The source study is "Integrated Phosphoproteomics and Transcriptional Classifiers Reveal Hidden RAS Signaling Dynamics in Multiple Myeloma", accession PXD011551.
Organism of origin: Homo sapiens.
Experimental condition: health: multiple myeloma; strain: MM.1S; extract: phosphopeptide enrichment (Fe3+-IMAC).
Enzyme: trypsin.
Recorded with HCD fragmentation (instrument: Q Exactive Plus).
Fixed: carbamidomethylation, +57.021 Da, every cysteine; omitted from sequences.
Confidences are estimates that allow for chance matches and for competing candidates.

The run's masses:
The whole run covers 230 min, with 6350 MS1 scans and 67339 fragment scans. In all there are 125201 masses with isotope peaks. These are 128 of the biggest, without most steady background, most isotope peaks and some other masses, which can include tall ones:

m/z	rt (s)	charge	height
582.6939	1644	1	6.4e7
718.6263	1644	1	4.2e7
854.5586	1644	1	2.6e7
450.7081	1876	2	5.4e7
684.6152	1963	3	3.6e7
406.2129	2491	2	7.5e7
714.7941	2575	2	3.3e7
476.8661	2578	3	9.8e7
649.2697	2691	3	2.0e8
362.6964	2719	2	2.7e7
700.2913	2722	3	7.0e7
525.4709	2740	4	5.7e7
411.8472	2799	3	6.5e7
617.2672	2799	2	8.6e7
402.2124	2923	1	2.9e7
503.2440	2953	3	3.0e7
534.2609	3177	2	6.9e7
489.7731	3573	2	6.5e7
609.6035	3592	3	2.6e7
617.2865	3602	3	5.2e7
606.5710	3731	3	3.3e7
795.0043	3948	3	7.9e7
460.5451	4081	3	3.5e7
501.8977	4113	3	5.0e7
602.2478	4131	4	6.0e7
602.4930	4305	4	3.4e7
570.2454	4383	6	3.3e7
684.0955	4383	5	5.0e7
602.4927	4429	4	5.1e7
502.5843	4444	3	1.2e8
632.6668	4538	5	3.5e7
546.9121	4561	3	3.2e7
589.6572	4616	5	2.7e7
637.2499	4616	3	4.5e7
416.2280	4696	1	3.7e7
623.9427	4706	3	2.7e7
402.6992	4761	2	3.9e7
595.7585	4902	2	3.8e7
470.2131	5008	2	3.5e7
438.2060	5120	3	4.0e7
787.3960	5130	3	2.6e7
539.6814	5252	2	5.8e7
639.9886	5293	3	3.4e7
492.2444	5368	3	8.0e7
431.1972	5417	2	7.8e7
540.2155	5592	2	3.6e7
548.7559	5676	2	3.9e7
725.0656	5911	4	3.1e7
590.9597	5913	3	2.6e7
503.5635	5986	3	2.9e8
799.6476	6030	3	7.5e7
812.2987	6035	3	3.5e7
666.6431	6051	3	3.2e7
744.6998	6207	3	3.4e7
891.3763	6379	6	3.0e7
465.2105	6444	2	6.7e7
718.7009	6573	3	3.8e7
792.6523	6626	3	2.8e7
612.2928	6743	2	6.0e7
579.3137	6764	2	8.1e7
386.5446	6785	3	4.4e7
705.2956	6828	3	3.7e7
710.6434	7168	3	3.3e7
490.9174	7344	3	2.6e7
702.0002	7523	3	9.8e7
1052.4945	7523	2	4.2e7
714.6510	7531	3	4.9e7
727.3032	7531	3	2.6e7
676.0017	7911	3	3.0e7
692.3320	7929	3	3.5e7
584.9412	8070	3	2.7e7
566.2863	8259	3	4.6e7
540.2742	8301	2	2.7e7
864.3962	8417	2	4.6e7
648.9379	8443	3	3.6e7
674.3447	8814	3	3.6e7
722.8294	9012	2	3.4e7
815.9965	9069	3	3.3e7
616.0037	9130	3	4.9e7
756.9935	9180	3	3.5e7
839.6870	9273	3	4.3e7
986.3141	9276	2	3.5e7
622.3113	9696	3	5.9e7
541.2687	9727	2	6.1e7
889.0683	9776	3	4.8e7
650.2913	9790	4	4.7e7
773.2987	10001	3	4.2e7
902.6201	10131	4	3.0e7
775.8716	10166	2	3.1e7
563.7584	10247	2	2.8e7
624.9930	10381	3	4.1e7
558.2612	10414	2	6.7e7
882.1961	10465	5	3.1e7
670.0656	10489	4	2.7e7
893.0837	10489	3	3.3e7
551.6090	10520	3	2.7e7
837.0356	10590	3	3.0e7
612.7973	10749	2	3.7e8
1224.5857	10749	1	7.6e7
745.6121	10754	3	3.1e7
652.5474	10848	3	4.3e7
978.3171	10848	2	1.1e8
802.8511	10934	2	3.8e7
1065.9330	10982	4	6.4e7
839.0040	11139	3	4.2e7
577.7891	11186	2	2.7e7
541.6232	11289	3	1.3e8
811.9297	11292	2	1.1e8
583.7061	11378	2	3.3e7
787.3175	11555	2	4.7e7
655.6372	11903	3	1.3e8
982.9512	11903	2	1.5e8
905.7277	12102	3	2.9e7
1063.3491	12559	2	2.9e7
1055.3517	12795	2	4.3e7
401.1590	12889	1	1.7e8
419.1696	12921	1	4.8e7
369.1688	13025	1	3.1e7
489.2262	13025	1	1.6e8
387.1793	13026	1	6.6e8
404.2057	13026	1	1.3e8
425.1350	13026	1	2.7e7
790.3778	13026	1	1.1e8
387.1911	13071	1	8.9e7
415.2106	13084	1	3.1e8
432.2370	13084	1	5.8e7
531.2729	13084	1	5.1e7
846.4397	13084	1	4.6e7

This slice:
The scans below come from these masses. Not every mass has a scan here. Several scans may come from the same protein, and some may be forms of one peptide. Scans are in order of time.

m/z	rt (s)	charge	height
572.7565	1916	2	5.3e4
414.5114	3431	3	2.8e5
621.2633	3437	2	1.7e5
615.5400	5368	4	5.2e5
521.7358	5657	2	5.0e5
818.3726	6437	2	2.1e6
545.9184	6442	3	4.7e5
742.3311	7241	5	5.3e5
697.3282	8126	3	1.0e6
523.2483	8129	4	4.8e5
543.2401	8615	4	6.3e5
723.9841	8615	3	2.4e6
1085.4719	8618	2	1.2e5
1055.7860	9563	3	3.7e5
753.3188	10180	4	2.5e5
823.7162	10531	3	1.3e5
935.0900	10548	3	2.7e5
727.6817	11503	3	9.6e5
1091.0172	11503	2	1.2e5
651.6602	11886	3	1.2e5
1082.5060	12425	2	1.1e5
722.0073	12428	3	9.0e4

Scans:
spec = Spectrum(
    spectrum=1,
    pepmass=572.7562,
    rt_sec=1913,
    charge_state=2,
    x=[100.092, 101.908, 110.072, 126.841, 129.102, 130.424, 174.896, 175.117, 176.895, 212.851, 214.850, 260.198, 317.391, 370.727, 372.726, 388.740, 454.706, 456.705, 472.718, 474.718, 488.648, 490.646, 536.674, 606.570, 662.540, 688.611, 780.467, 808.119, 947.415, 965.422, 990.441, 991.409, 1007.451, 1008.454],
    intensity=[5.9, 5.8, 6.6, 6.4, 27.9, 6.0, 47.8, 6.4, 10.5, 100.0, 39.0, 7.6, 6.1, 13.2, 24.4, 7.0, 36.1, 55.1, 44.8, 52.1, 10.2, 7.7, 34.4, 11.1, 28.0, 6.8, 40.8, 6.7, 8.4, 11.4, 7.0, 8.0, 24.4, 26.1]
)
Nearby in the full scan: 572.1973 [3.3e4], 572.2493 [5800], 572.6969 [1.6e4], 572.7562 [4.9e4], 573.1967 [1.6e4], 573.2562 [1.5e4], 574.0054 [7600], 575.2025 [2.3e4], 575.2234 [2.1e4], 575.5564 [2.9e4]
Likeliest peptide: no peptide assigned

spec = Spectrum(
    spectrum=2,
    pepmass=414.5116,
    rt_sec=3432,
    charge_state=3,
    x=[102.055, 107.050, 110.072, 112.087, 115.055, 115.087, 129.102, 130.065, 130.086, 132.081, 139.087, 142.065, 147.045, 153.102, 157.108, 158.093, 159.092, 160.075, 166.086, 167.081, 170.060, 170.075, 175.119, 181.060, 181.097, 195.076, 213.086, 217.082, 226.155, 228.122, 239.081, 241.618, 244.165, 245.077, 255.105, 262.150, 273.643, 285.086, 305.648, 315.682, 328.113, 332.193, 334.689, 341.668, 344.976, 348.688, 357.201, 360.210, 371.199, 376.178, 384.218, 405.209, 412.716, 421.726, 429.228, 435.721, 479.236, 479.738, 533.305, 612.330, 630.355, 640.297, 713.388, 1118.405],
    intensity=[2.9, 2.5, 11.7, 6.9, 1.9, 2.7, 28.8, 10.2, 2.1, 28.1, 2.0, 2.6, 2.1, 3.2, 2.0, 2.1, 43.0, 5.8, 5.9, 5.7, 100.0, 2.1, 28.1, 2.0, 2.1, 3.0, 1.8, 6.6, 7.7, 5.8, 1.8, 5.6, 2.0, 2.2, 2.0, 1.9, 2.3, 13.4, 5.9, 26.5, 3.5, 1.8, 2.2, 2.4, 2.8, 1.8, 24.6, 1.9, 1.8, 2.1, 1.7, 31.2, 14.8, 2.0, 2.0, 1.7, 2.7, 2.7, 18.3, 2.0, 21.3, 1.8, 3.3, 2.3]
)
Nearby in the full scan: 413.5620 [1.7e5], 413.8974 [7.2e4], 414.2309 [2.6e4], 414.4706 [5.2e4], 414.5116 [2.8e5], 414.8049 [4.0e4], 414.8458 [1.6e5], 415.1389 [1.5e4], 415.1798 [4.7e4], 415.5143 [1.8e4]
Likeliest peptide: WDET[Phospho]PKTER
ID confidence: firm
Could also be: n/a
Protein: Splicing factor 3B subunit 1 (SF3B1, O75533)
Labelled peaks:
  175.119 y1
  405.209 y3
  533.305 y4
  630.355 y5
  315.682 y5^2
  157.108 y1-18
  158.093 y1-17
  713.388 y6-98
  357.201 y6-98^2
  421.726 y7-98^2
  479.236 y8-98^2
  102.055 immonium E
  112.087 immonium R-17
  159.092 immonium W
  479.738 y8-98^2 M+1

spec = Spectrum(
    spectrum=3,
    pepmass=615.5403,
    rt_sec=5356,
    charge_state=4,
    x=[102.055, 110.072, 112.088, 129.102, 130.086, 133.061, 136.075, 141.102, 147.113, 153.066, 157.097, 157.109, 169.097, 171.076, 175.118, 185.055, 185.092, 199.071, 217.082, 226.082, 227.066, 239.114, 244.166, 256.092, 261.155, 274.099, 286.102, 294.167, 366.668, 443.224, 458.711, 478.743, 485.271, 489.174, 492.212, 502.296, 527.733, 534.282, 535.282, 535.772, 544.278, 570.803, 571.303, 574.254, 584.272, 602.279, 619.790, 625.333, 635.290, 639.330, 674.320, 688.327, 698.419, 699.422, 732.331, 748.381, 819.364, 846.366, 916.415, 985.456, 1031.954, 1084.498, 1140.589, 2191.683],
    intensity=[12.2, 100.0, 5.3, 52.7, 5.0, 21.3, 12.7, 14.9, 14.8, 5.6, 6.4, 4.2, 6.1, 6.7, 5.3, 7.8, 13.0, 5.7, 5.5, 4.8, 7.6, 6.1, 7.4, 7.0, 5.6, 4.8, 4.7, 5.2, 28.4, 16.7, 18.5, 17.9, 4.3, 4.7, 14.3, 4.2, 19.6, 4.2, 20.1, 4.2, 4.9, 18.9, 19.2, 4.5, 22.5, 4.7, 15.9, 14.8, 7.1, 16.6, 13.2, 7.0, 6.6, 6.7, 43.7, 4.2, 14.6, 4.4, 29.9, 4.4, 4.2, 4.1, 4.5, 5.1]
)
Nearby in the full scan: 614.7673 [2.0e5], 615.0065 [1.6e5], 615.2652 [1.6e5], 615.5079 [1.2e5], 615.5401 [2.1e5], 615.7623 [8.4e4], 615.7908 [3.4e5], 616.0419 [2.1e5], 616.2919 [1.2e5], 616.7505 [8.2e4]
Likeliest peptide: RHS[Phospho]ASNLHALAHPAPSPGSCSPK
ID confidence: tentative
Could also be: RHSAS[Phospho]NLHALAHPAPSPGSCSPK (tentative)
Localization is not certain.
Protein: mRNA decay activator protein ZFP36L2 (ZFP36L2, P47974)
Labelled peaks (top candidate):
  147.113 y1
  244.166 y2
  635.290 y6
  732.331 y7
  366.668 y7^2
  819.364 y8
  916.415 y9
  458.711 y9^2
  1084.498 y11
  294.167 b2
  846.366 b7
  492.212 b8^2
  527.733 b9^2
  584.272 b10^2
  619.790 b11^2
  688.327 b12^2
  129.102 y1-18
  130.086 y1-17
  157.097 y3-18^2
  602.279 y12-18^2
  748.381 b7-98
  443.224 b8-98^2
  478.743 b9-98^2
  535.282 b10-98^2
  1140.589 b11-98
  570.803 b11-98^2
  639.330 b12-98^2
  141.102 int PA-28
  169.097 int PA
  185.092 int PS
  489.174 int PGSCS
  110.072 immonium H
  112.088 immonium R-17
  571.303 b11-98^2 M+1

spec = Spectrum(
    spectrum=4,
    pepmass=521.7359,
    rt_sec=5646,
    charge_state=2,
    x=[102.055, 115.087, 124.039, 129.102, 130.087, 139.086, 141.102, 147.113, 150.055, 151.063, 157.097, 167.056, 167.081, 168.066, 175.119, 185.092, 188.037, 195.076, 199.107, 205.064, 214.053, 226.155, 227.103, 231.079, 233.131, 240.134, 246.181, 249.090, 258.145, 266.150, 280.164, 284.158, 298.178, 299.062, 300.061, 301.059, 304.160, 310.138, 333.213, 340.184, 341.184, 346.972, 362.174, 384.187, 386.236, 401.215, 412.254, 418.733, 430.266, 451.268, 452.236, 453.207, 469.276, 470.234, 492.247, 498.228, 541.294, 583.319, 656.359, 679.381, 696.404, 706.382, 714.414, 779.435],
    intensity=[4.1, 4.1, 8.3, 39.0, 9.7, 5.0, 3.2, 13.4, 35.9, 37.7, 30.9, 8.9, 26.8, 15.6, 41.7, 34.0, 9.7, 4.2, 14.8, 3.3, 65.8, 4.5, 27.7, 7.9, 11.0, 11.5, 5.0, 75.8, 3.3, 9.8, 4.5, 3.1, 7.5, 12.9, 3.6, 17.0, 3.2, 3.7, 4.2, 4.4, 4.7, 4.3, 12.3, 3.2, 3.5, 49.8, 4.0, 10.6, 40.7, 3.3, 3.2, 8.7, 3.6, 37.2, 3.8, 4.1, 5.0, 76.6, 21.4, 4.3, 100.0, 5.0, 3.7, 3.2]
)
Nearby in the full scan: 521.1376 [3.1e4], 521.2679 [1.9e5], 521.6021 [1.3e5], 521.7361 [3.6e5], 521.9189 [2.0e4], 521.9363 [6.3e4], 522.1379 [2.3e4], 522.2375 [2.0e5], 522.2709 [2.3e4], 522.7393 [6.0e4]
Likeliest peptide: TM[Oxidation]IIS[Phospho]PER
ID confidence: firm
Could also be: n/a
Protein: Splicing factor 3B subunit 1 (SF3B1, O75533)
Labelled peaks:
  175.119 y1
  304.160 y2
  401.215 y3
  249.090 b2
  362.174 b3
  384.187 y3-17
  470.234 y4-98
  583.319 y5-98
  696.404 y6-98
  185.092 b2-64
  231.079 b2-18
  298.178 b3-64
  102.055 immonium E

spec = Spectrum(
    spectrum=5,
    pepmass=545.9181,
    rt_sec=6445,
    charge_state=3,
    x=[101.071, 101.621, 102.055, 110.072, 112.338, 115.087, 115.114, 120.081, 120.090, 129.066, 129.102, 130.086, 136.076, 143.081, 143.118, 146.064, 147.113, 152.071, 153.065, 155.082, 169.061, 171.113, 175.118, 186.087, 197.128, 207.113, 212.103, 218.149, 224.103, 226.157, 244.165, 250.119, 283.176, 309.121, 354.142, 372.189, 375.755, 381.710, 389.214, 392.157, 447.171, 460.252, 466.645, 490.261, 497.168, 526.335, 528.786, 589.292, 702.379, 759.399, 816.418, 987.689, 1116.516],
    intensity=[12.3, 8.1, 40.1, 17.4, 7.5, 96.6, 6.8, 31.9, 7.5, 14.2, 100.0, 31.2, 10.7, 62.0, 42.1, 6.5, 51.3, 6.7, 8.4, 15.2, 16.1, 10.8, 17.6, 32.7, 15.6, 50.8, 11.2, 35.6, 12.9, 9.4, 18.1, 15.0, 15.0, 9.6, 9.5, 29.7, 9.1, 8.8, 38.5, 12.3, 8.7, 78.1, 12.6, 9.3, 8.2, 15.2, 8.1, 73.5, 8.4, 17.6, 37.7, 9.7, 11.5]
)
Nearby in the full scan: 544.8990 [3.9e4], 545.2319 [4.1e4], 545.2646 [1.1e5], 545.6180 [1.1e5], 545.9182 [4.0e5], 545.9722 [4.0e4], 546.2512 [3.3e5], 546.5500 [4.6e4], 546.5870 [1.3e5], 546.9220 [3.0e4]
Likeliest peptide: AAVGQES[Phospho]PGGLEAGNAK
ID confidence: firm
Could also be: n/a
Protein: Sister chromatid cohesion protein PDS5 homolog A (PDS5A, Q29RF7)
Labelled peaks:
  147.113 y1
  218.149 y2
  389.214 y4
  460.252 y5
  589.292 y6
  702.379 y7
  759.399 y8
  816.418 y9
  143.081 b2
  129.102 y1-18
  130.086 y1-17
  372.189 y4-17
  115.087 a2
  129.066 int AG
  143.118 int AV-28
  155.082 int PG
  171.113 int AV
  186.087 int GQ
  212.103 int PGG
  101.071 immonium Q
  102.055 immonium E

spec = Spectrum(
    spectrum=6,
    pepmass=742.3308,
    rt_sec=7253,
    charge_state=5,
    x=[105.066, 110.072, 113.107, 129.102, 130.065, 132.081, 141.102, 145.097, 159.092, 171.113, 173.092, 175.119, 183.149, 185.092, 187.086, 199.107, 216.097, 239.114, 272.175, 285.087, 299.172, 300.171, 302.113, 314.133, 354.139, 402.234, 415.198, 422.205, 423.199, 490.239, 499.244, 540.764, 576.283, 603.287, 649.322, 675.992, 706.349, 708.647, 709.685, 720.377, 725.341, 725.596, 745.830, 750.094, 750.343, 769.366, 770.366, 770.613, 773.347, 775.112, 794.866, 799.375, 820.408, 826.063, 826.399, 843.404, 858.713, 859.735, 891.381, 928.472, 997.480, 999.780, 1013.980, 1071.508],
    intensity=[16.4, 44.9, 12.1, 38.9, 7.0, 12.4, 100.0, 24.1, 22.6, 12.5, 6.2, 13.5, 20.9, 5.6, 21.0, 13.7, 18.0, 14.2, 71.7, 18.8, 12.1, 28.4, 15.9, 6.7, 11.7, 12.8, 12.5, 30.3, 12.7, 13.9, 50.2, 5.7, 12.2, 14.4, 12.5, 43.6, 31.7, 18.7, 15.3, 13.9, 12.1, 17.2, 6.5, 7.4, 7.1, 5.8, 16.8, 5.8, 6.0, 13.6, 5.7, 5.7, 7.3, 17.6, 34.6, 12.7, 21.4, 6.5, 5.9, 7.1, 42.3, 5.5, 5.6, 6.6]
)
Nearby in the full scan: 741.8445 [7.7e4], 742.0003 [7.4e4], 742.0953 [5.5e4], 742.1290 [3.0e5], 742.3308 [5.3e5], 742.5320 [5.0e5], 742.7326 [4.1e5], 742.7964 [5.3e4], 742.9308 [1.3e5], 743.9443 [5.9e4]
Likeliest peptide: IWDPTPSHT[Phospho]PAGAATPGRGDTPGHAT[Phospho]PGHGGATSSAR isolated at M+1
ID confidence: speculative
Could also be: IWDPT[Phospho]PSHTPAGAATPGRGDTPGHAT[Phospho]PGHGGATSSAR isolated at M+1 (speculative); IWDPTPSHTPAGAAT[Phospho]PGRGDTPGHAT[Phospho]PGHGGATSSAR isolated at M+1 (speculative); IWDPTPS[Phospho]HTPAGAATPGRGDTPGHAT[Phospho]PGHGGATSSAR isolated at M+1 (speculative)
Localization is not certain.
Protein: Splicing factor 3B subunit 1 (SF3B1, O75533), if the peptide is right
Labelled peaks (top candidate):
  175.119 y1
  649.322 y7
  706.349 y8
  843.404 y9
  422.205 y9^2
  997.480 y11
  499.244 y11^2
  708.647 y22^3
  999.780 y31^3
  300.171 b2
  415.198 b3
  490.239 y11-18^2
  540.764 y12-98^2
  576.283 y13-98^2
  820.408 b17-98^2
  272.175 a2
  314.133 int DPT
  423.199 int TPSH
  110.072 immonium H
  159.092 immonium W

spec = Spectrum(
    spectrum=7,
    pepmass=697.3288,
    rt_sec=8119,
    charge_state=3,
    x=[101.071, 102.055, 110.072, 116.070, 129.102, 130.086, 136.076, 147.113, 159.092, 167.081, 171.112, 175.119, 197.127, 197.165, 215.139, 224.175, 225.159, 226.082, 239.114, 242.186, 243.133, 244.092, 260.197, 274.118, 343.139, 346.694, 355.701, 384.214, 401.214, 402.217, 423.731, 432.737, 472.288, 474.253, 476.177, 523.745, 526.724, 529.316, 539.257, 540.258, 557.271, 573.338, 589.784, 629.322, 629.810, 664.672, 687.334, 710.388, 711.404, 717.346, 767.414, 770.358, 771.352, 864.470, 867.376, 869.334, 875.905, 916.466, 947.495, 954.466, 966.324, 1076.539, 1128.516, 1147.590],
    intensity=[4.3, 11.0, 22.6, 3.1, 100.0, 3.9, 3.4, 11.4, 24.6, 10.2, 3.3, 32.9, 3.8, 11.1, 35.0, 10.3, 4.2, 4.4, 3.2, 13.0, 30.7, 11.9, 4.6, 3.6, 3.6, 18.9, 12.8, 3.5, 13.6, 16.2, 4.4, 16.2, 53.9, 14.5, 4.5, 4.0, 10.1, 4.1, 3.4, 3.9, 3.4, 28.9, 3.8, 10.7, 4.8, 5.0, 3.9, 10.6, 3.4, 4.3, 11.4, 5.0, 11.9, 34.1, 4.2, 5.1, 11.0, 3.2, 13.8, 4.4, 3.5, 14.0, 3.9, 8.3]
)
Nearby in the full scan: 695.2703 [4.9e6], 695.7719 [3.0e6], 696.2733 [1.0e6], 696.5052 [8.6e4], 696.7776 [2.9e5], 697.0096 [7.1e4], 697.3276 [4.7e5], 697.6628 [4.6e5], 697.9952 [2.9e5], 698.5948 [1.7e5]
Likeliest peptide: KLSSWDQAET[Phospho]PGHTPSLR
ID confidence: firm
Could also be: n/a
Protein: Splicing factor 3B subunit 1 (SF3B1, O75533)
Labelled peaks:
  175.119 y1
  472.288 y4
  573.338 y5
  710.388 y6
  355.701 y6^2
  767.414 y7
  384.214 y7^2
  864.470 y8
  432.737 y8^2
  242.186 b2
  717.346 b6
  916.466 b8
  346.694 y6-18^2
  423.731 y8-18^2
  947.495 y9-98
  474.253 y9-98^2
  1076.539 y10-98
  1147.590 y11-98
  875.905 y16-98^2
  224.175 b2-18
  225.159 b2-17
  1128.516 b10-98
  664.672 parent-98^3
  239.114 int HT
  244.092 int DQ
  274.118 int SW
  476.177 int SSWD
  101.071 immonium Q
  102.055 immonium E
  110.072 immonium H
  159.092 immonium W

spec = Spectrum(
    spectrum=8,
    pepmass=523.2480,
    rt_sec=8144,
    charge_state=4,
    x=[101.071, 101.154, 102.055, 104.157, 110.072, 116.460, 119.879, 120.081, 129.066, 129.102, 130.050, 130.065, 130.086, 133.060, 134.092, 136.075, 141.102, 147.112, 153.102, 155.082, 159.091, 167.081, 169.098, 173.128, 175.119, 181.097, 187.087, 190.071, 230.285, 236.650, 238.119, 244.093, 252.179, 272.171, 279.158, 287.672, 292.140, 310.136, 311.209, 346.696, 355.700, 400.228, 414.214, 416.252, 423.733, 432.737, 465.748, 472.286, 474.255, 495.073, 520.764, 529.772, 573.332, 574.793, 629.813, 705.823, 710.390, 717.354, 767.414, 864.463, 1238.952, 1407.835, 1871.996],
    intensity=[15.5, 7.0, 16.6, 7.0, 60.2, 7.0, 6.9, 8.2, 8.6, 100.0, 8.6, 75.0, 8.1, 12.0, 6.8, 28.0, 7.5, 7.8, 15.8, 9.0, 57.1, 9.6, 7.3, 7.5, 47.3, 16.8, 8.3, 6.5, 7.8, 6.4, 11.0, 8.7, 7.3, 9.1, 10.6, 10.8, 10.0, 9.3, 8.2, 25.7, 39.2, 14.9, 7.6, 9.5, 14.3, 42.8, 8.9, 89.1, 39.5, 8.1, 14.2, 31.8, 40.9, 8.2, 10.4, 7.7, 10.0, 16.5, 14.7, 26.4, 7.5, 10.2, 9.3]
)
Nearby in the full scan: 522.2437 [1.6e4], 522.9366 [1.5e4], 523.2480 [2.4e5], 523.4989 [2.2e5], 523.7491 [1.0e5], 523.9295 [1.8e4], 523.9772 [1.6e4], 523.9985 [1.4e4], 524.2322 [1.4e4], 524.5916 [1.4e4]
The same neutral mass as scan 7, in a different charge state and at about the same time. The peaks in common include scan 7's y1, y4, y5, y6, y6^2, y7, y8 and y8^2.
Likeliest peptide: KLSSWDQAET[Phospho]PGHTPSLR
ID confidence: firm
Could also be: n/a
Protein: Splicing factor 3B subunit 1 (SF3B1, O75533)
Labelled peaks:
  175.119 y1
  472.286 y4
  236.650 y4^2
  573.332 y5
  710.390 y6
  355.700 y6^2
  767.414 y7
  864.463 y8
  432.737 y8^2
  416.252 b4
  717.354 b6
  346.696 y6-18^2
  423.733 y8-18^2
  474.255 y9-98^2
  311.209 b3-18
  155.082 int PG
  244.093 int DQ
  292.140 int PGH
  101.071 immonium Q
  102.055 immonium E
  110.072 immonium H
  159.091 immonium W

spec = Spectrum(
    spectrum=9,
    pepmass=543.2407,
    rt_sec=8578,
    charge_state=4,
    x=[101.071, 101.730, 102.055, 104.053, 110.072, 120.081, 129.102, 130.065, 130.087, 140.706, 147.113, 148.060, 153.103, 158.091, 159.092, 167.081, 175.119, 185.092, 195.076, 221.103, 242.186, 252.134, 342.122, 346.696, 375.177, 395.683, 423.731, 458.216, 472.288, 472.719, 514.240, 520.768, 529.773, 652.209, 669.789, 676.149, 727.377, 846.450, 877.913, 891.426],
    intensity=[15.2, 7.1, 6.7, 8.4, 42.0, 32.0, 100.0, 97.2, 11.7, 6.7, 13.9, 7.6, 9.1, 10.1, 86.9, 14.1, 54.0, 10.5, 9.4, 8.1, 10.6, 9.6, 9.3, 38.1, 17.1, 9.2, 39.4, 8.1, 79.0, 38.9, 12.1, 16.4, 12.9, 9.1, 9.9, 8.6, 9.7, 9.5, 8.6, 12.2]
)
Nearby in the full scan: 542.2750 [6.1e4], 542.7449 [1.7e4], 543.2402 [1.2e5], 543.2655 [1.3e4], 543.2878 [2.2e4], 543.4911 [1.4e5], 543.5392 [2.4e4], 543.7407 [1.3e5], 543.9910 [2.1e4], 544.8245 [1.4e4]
Compared with scan 7, this peptide measures about 79.97 Da heavier. The peaks in common include that scan's b2, y1 and y4. Shifted by that mass, divided by the ion's charge: that scan's y6^2 to 395.683, y8^2 to 472.719.
Likeliest peptide: KLSSWDQAET[Phospho]PGHT[Phospho]PSLR
ID confidence: good
Could also be: n/a
Protein: Splicing factor 3B subunit 1 (SF3B1, O75533)
Labelled peaks:
  175.119 y1
  472.288 y4
  395.683 y6^2
  472.719 y8^2
  242.186 b2
  158.091 y1-17
  346.696 y6-98^2
  423.731 y8-98^2
  167.081 int PS-18
  185.092 int PS
  101.071 immonium Q
  102.055 immonium E
  110.072 immonium H
  159.092 immonium W

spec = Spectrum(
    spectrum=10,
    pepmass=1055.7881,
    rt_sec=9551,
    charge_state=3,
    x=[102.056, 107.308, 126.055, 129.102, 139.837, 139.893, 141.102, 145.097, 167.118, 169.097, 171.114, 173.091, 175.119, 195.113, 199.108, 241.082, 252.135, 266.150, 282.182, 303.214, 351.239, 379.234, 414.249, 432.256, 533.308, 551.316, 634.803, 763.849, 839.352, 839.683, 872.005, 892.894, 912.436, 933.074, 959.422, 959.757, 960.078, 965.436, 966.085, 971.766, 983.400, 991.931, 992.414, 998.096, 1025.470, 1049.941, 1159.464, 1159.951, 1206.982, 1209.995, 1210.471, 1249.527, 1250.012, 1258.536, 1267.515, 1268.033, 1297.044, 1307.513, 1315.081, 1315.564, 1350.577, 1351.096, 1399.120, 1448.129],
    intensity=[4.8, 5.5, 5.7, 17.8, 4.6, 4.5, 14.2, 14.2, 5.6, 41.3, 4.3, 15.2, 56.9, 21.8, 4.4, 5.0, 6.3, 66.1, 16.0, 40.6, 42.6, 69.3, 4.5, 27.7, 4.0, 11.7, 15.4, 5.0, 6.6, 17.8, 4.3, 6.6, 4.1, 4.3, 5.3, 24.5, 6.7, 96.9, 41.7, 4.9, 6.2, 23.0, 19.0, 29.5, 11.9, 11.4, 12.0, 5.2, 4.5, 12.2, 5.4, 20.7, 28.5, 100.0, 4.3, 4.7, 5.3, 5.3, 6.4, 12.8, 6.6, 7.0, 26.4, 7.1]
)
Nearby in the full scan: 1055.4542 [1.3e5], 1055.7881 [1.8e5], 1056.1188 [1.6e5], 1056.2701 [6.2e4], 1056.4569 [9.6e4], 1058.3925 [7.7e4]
Likeliest peptide: TAPPALPTGYDS[Phospho]EEEEESRPMSYDEKR isolated at M+1
ID confidence: firm
Could also be: n/a
Protein: Bromodomain-containing protein 2 (BRD2, P25440)
Labelled peaks:
  175.119 y1
  303.214 y2
  432.256 y3
  1025.470 y8
  634.803 y10^2
  763.849 y12^2
  892.894 y14^2
  1307.513 y21^2
  173.091 b2
  551.316 b6
  414.249 y3-18
  991.931 y16-98^2
  1159.464 y19-98^2
  1209.995 y20-98^2
  1258.536 y21-98^2
  1315.081 y22-98^2
  1350.577 y23-98^2
  1399.120 y24-98^2
  252.135 b3-18
  533.308 b6-18
  145.097 a2
  266.150 int APP
  282.182 int PAL
  379.234 int PPAL
  102.056 immonium E

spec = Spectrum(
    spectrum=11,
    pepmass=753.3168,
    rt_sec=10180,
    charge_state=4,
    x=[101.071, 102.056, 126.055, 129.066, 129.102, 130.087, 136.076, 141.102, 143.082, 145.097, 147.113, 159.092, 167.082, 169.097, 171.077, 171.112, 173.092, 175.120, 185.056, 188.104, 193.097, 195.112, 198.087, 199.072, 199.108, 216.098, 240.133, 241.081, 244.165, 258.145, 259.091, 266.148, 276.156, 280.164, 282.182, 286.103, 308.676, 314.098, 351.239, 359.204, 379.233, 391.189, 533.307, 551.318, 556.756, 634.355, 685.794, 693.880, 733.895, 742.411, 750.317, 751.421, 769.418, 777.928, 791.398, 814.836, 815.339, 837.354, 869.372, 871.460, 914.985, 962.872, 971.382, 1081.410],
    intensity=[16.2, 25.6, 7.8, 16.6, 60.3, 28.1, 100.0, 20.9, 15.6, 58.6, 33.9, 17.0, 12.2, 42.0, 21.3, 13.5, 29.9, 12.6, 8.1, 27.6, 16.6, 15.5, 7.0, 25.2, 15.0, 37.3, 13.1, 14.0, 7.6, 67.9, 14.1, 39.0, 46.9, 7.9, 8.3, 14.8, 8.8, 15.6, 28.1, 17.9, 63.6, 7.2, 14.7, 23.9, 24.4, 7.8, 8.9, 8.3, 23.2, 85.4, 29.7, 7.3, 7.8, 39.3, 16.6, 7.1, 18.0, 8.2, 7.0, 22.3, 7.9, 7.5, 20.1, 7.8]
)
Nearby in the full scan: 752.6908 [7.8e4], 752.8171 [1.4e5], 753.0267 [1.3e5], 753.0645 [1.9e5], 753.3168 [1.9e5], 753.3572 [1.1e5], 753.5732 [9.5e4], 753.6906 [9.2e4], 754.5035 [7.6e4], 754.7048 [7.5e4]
Likeliest peptide: TAPPALPTGYDS[Phospho]EEEEESRPMSYDEK isolated at M+2
ID confidence: good
Could also be: TAPPALPTGY[Phospho]DSEEEEESRPMSYDEK isolated at M+2 (speculative)
Localization is not certain.
Protein: Bromodomain-containing protein 2 (BRD2, P25440)
Labelled peaks (top candidate):
  147.113 y1
  276.156 y2
  391.189 y3
  869.372 y7
  556.756 y9^2
  685.794 y11^2
  750.317 y12^2
  814.836 y13^2
  962.872 y15^2
  173.092 b2
  551.318 b6
  129.102 y1-18
  130.087 y1-17
  258.145 y2-18
  971.382 y16-98^2
  533.307 b6-18
  145.097 a2
  266.148 int APP
  282.182 int PAL
  379.233 int PPAL
  102.056 immonium E
  136.076 immonium Y
  815.339 y13^2 M+1

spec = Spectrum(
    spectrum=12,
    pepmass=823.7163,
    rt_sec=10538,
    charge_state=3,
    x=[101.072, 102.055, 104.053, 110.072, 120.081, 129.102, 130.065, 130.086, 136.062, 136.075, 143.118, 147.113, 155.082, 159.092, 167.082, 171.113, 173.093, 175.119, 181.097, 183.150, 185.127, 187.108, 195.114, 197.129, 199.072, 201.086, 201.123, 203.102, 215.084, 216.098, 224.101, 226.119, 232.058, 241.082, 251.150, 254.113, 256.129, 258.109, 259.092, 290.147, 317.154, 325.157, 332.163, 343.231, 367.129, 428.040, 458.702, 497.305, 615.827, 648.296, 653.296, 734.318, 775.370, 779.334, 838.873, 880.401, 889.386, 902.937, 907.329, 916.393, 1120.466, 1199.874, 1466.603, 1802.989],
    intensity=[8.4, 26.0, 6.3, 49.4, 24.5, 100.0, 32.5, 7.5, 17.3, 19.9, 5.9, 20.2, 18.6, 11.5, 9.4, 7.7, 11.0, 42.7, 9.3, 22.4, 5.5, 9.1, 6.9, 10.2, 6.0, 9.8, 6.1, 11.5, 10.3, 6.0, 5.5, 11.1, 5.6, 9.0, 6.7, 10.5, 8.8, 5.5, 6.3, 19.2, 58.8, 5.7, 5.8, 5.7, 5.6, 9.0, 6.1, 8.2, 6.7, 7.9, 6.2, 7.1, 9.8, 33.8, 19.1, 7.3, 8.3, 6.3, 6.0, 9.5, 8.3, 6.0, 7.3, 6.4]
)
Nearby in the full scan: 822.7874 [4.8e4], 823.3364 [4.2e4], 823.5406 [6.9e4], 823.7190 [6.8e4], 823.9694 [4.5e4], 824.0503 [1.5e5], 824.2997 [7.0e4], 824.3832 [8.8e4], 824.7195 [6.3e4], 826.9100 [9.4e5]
Likeliest peptide: KLTATPT[Phospho]PLGGMTGFHMQTEDR
ID confidence: tentative
Could also be: KLTAT[Phospho]PTPLGGMTGFHMQTEDR (speculative)
Localization is not certain.
Protein: Splicing factor 3B subunit 1 (SF3B1, O75533)
Labelled peaks (top candidate):
  175.119 y1
  290.147 y2
  648.296 y5
  779.334 y6
  916.393 y7
  458.702 y7^2
  1120.466 y9
  1466.603 y13
  838.873 y15^2
  343.231 b3
  880.401 y16-98^2
  497.305 b5-18
  775.370 b7-18
  101.072 immonium Q
  102.055 immonium E
  104.053 immonium M
  110.072 immonium H
  120.081 immonium F

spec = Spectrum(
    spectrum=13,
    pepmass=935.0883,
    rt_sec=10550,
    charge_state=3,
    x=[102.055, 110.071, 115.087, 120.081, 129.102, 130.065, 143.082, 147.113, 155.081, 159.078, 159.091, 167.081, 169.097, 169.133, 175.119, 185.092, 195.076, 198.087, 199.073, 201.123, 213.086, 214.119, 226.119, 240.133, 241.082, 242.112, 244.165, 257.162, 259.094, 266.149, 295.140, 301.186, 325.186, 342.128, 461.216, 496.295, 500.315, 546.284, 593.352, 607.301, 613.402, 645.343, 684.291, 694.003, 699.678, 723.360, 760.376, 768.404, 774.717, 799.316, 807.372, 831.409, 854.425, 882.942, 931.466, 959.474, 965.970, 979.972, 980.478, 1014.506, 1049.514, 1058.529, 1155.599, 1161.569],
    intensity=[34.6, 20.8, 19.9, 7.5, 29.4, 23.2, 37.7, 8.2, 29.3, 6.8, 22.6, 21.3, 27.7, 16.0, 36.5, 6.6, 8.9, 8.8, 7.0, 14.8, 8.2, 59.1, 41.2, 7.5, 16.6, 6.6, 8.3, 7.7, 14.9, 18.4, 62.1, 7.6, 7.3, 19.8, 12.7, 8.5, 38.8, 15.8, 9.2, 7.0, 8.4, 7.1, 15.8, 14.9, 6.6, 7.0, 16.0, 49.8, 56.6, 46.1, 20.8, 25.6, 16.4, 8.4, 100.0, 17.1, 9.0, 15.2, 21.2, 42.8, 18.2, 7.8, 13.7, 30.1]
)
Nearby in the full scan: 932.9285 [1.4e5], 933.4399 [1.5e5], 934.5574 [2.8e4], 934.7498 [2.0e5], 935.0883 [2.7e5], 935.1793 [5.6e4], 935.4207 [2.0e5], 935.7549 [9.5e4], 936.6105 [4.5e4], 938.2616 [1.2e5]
Likeliest peptide: AAAAPGAS[Phospho]PS[Phospho]PGGDAAWSEAGPGPRPLAR isolated at M+1
ID confidence: good
Could also be: n/a
Protein: DNA mismatch repair protein Msh6 (MSH6, P52701)
Labelled peaks:
  175.119 y1
  496.295 y10^2
  768.404 y15^2
  854.425 y17^2
  882.942 y18^2
  931.466 y19^2
  143.082 b2
  214.119 b3
  965.970 y20-98^2
  1014.506 y21-98^2
  115.087 a2
  226.119 int APG
  240.133 int AAP
  102.055 immonium E
  159.091 immonium W

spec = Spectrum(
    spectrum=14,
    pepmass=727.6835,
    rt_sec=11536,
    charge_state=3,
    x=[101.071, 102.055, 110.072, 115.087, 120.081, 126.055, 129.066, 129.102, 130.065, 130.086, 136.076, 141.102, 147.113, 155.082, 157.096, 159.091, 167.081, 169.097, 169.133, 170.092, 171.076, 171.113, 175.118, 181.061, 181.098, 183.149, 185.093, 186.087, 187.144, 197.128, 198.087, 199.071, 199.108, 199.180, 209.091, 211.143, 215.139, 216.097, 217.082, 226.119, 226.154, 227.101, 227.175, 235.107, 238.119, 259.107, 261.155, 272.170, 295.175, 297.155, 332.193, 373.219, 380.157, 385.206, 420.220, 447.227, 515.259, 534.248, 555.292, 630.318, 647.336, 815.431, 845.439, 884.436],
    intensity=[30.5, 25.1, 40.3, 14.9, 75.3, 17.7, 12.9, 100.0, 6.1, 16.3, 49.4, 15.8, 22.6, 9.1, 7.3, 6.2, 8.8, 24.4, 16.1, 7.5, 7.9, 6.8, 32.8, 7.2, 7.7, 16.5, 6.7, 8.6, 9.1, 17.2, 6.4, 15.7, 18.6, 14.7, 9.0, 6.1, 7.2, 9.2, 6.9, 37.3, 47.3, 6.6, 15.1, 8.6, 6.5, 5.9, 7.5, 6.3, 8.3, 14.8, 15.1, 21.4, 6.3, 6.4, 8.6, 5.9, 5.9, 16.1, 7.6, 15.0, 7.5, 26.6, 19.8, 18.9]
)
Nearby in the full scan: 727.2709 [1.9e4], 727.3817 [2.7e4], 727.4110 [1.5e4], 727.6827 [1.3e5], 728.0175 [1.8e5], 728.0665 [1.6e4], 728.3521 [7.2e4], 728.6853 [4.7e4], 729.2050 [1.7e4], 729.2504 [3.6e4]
Likeliest peptide: QSTLYSFFPKS[Phospho]PALSDANK
ID confidence: good
Could also be: QST[Phospho]LYSFFPKSPALSDANK (speculative)
Localization is not certain.
Protein: DNA mismatch repair protein Msh6 (MSH6, P52701)
Labelled peaks (top candidate):
  147.113 y1
  261.155 y2
  332.193 y3
  534.248 y5
  647.336 y6
  815.431 y8
  216.097 b2
  129.102 y1-18
  130.086 y1-17
  884.436 y9-98
  198.087 b2-18
  199.071 b2-17
  101.071 a1
  120.081 immonium F
  136.076 immonium Y

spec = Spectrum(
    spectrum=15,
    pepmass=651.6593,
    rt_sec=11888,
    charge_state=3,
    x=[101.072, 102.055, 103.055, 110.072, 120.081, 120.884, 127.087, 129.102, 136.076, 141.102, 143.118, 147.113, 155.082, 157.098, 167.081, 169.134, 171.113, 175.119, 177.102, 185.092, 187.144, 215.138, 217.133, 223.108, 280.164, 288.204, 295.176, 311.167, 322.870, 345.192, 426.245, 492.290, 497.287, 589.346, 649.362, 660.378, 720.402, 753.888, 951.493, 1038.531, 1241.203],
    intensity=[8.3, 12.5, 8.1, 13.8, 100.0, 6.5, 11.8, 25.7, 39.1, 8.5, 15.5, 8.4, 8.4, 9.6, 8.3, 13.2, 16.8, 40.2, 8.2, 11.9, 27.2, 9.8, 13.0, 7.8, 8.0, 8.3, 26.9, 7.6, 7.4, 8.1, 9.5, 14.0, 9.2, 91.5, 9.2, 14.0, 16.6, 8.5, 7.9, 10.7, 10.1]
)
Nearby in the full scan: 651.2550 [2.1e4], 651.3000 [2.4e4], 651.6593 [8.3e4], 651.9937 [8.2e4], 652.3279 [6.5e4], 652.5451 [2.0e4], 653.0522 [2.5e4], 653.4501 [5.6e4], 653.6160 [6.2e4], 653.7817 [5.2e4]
Likeliest peptide: AVGT[Phospho]PVAAAPSSGFAPGFLR
ID confidence: good
Could also be: n/a
Protein: mRNA decay activator protein ZFP36L2 (ZFP36L2, P47974)
Labelled peaks:
  175.119 y1
  288.204 y2
  492.290 y4
  589.346 y5
  295.176 y5^2
  660.378 y6
  951.493 y9
  1038.531 y10
  171.113 b2
  311.167 b4-98
  649.362 b8-98
  720.402 b9-98
  143.118 a2
  127.087 int PG-28
  129.102 int VG-28
  155.082 int PG
  157.098 int VG
  167.081 int PS-18
  185.092 int PS
  120.081 immonium F

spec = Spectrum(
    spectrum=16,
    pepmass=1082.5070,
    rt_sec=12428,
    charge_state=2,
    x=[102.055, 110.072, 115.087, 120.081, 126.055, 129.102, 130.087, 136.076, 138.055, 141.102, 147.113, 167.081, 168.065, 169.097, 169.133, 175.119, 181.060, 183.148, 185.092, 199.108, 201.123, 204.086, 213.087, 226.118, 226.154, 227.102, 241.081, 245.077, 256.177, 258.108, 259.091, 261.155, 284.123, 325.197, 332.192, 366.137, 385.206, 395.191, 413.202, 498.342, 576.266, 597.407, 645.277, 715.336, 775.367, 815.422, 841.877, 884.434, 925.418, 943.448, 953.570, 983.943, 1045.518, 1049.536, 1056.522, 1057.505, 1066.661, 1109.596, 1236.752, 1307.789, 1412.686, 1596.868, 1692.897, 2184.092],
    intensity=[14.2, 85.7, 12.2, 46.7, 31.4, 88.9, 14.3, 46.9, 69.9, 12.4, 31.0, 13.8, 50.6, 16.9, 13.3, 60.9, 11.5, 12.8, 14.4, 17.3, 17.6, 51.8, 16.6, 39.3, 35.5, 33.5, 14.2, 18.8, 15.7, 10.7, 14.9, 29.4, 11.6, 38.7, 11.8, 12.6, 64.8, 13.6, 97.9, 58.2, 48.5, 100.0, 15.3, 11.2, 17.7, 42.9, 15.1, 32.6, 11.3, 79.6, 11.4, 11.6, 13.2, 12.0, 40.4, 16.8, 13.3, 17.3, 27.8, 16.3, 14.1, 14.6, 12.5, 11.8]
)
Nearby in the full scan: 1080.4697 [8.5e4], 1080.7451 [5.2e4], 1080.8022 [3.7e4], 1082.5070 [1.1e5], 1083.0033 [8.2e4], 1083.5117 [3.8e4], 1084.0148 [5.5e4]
Against scan 14, the neutral mass is about 17.03 Da lighter. Shared peaks include that scan's y1, y2, y3 and y8.
Likeliest peptide: [Gln->pyro-Glu]-QSTLYSFFPKS[Phospho]PALSDANK
ID confidence: good
Could also be: n/a
Protein: DNA mismatch repair protein Msh6 (MSH6, P52701)
Labelled peaks:
  147.113 y1
  261.155 y2
  332.192 y3
  815.422 y8
  413.202 b4
  576.266 b5
  129.102 y1-18
  130.087 y1-17
  1109.596 y11-98
  181.060 b2-18
  395.191 b4-18
  385.206 a4
  120.081 immonium F
  136.076 immonium Y

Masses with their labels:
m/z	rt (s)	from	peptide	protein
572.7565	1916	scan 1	unlabelled	-
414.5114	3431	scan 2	WDET[Phospho]PKTER	SF3B1
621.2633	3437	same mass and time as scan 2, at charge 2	WDET[Phospho]PKTER	SF3B1
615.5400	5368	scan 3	RHS[Phospho]ASNLHALAHPAPSPGSCSPK (site uncertain)	ZFP36L2
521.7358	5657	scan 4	TM[Oxidation]IIS[Phospho]PER	SF3B1
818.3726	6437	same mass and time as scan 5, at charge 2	AAVGQES[Phospho]PGGLEAGNAK	PDS5A
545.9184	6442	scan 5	AAVGQES[Phospho]PGGLEAGNAK	PDS5A
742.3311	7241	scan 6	IWDPTPSHT[Phospho]PAGAATPGRGDTPGHAT[Phospho]PGHGGATSSAR isolated at M+1 (only a guess)	SF3B1, if the peptide is right
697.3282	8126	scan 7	KLSSWDQAET[Phospho]PGHTPSLR	SF3B1
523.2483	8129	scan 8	KLSSWDQAET[Phospho]PGHTPSLR	SF3B1
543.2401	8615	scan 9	KLSSWDQAET[Phospho]PGHT[Phospho]PSLR	SF3B1
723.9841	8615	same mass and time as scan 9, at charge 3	KLSSWDQAET[Phospho]PGHT[Phospho]PSLR	SF3B1
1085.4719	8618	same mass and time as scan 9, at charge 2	KLSSWDQAET[Phospho]PGHT[Phospho]PSLR	SF3B1
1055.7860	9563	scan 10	TAPPALPTGYDS[Phospho]EEEEESRPMSYDEKR isolated at M+1	BRD2
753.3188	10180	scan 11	TAPPALPTGYDS[Phospho]EEEEESRPMSYDEK isolated at M+2 (site uncertain)	BRD2
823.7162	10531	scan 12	KLTATPT[Phospho]PLGGMTGFHMQTEDR (site uncertain)	SF3B1
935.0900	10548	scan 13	AAAAPGAS[Phospho]PS[Phospho]PGGDAAWSEAGPGPRPLAR isolated at M+1	MSH6
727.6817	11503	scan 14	QSTLYSFFPKS[Phospho]PALSDANK (site uncertain)	MSH6
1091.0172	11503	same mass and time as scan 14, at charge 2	QSTLYSFFPKS[Phospho]PALSDANK (site uncertain)	MSH6
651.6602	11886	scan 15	AVGT[Phospho]PVAAAPSSGFAPGFLR	ZFP36L2
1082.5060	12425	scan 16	[Gln->pyro-Glu]-QSTLYSFFPKS[Phospho]PALSDANK	MSH6
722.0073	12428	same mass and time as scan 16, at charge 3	[Gln->pyro-Glu]-QSTLYSFFPKS[Phospho]PALSDANK	MSH6

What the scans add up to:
- Scans 2, 4, 7, 8, 9 and 12: 4 peptides of Splicing factor 3B subunit 1 (SF3B1, O75533). These scans cover residues 125-132, 214-231, 293-301 and 430-451 of its 1304 residues. Scan 6 may belong here too.
- Scans 3 and 15: 2 peptides of mRNA decay activator protein ZFP36L2 (ZFP36L2, P47974). These scans cover residues 35-77 of its 494 residues.
- Scans 10 and 11: 2 peptides of Bromodomain-containing protein 2 (BRD2, P25440). These scans cover residues 622-648 of its 801 residues.
- Scans 13, 14 and 16: 2 peptides of DNA mismatch repair protein Msh6 (MSH6, P52701). These scans cover residues 4-22 and 34-62 of its 1360 residues.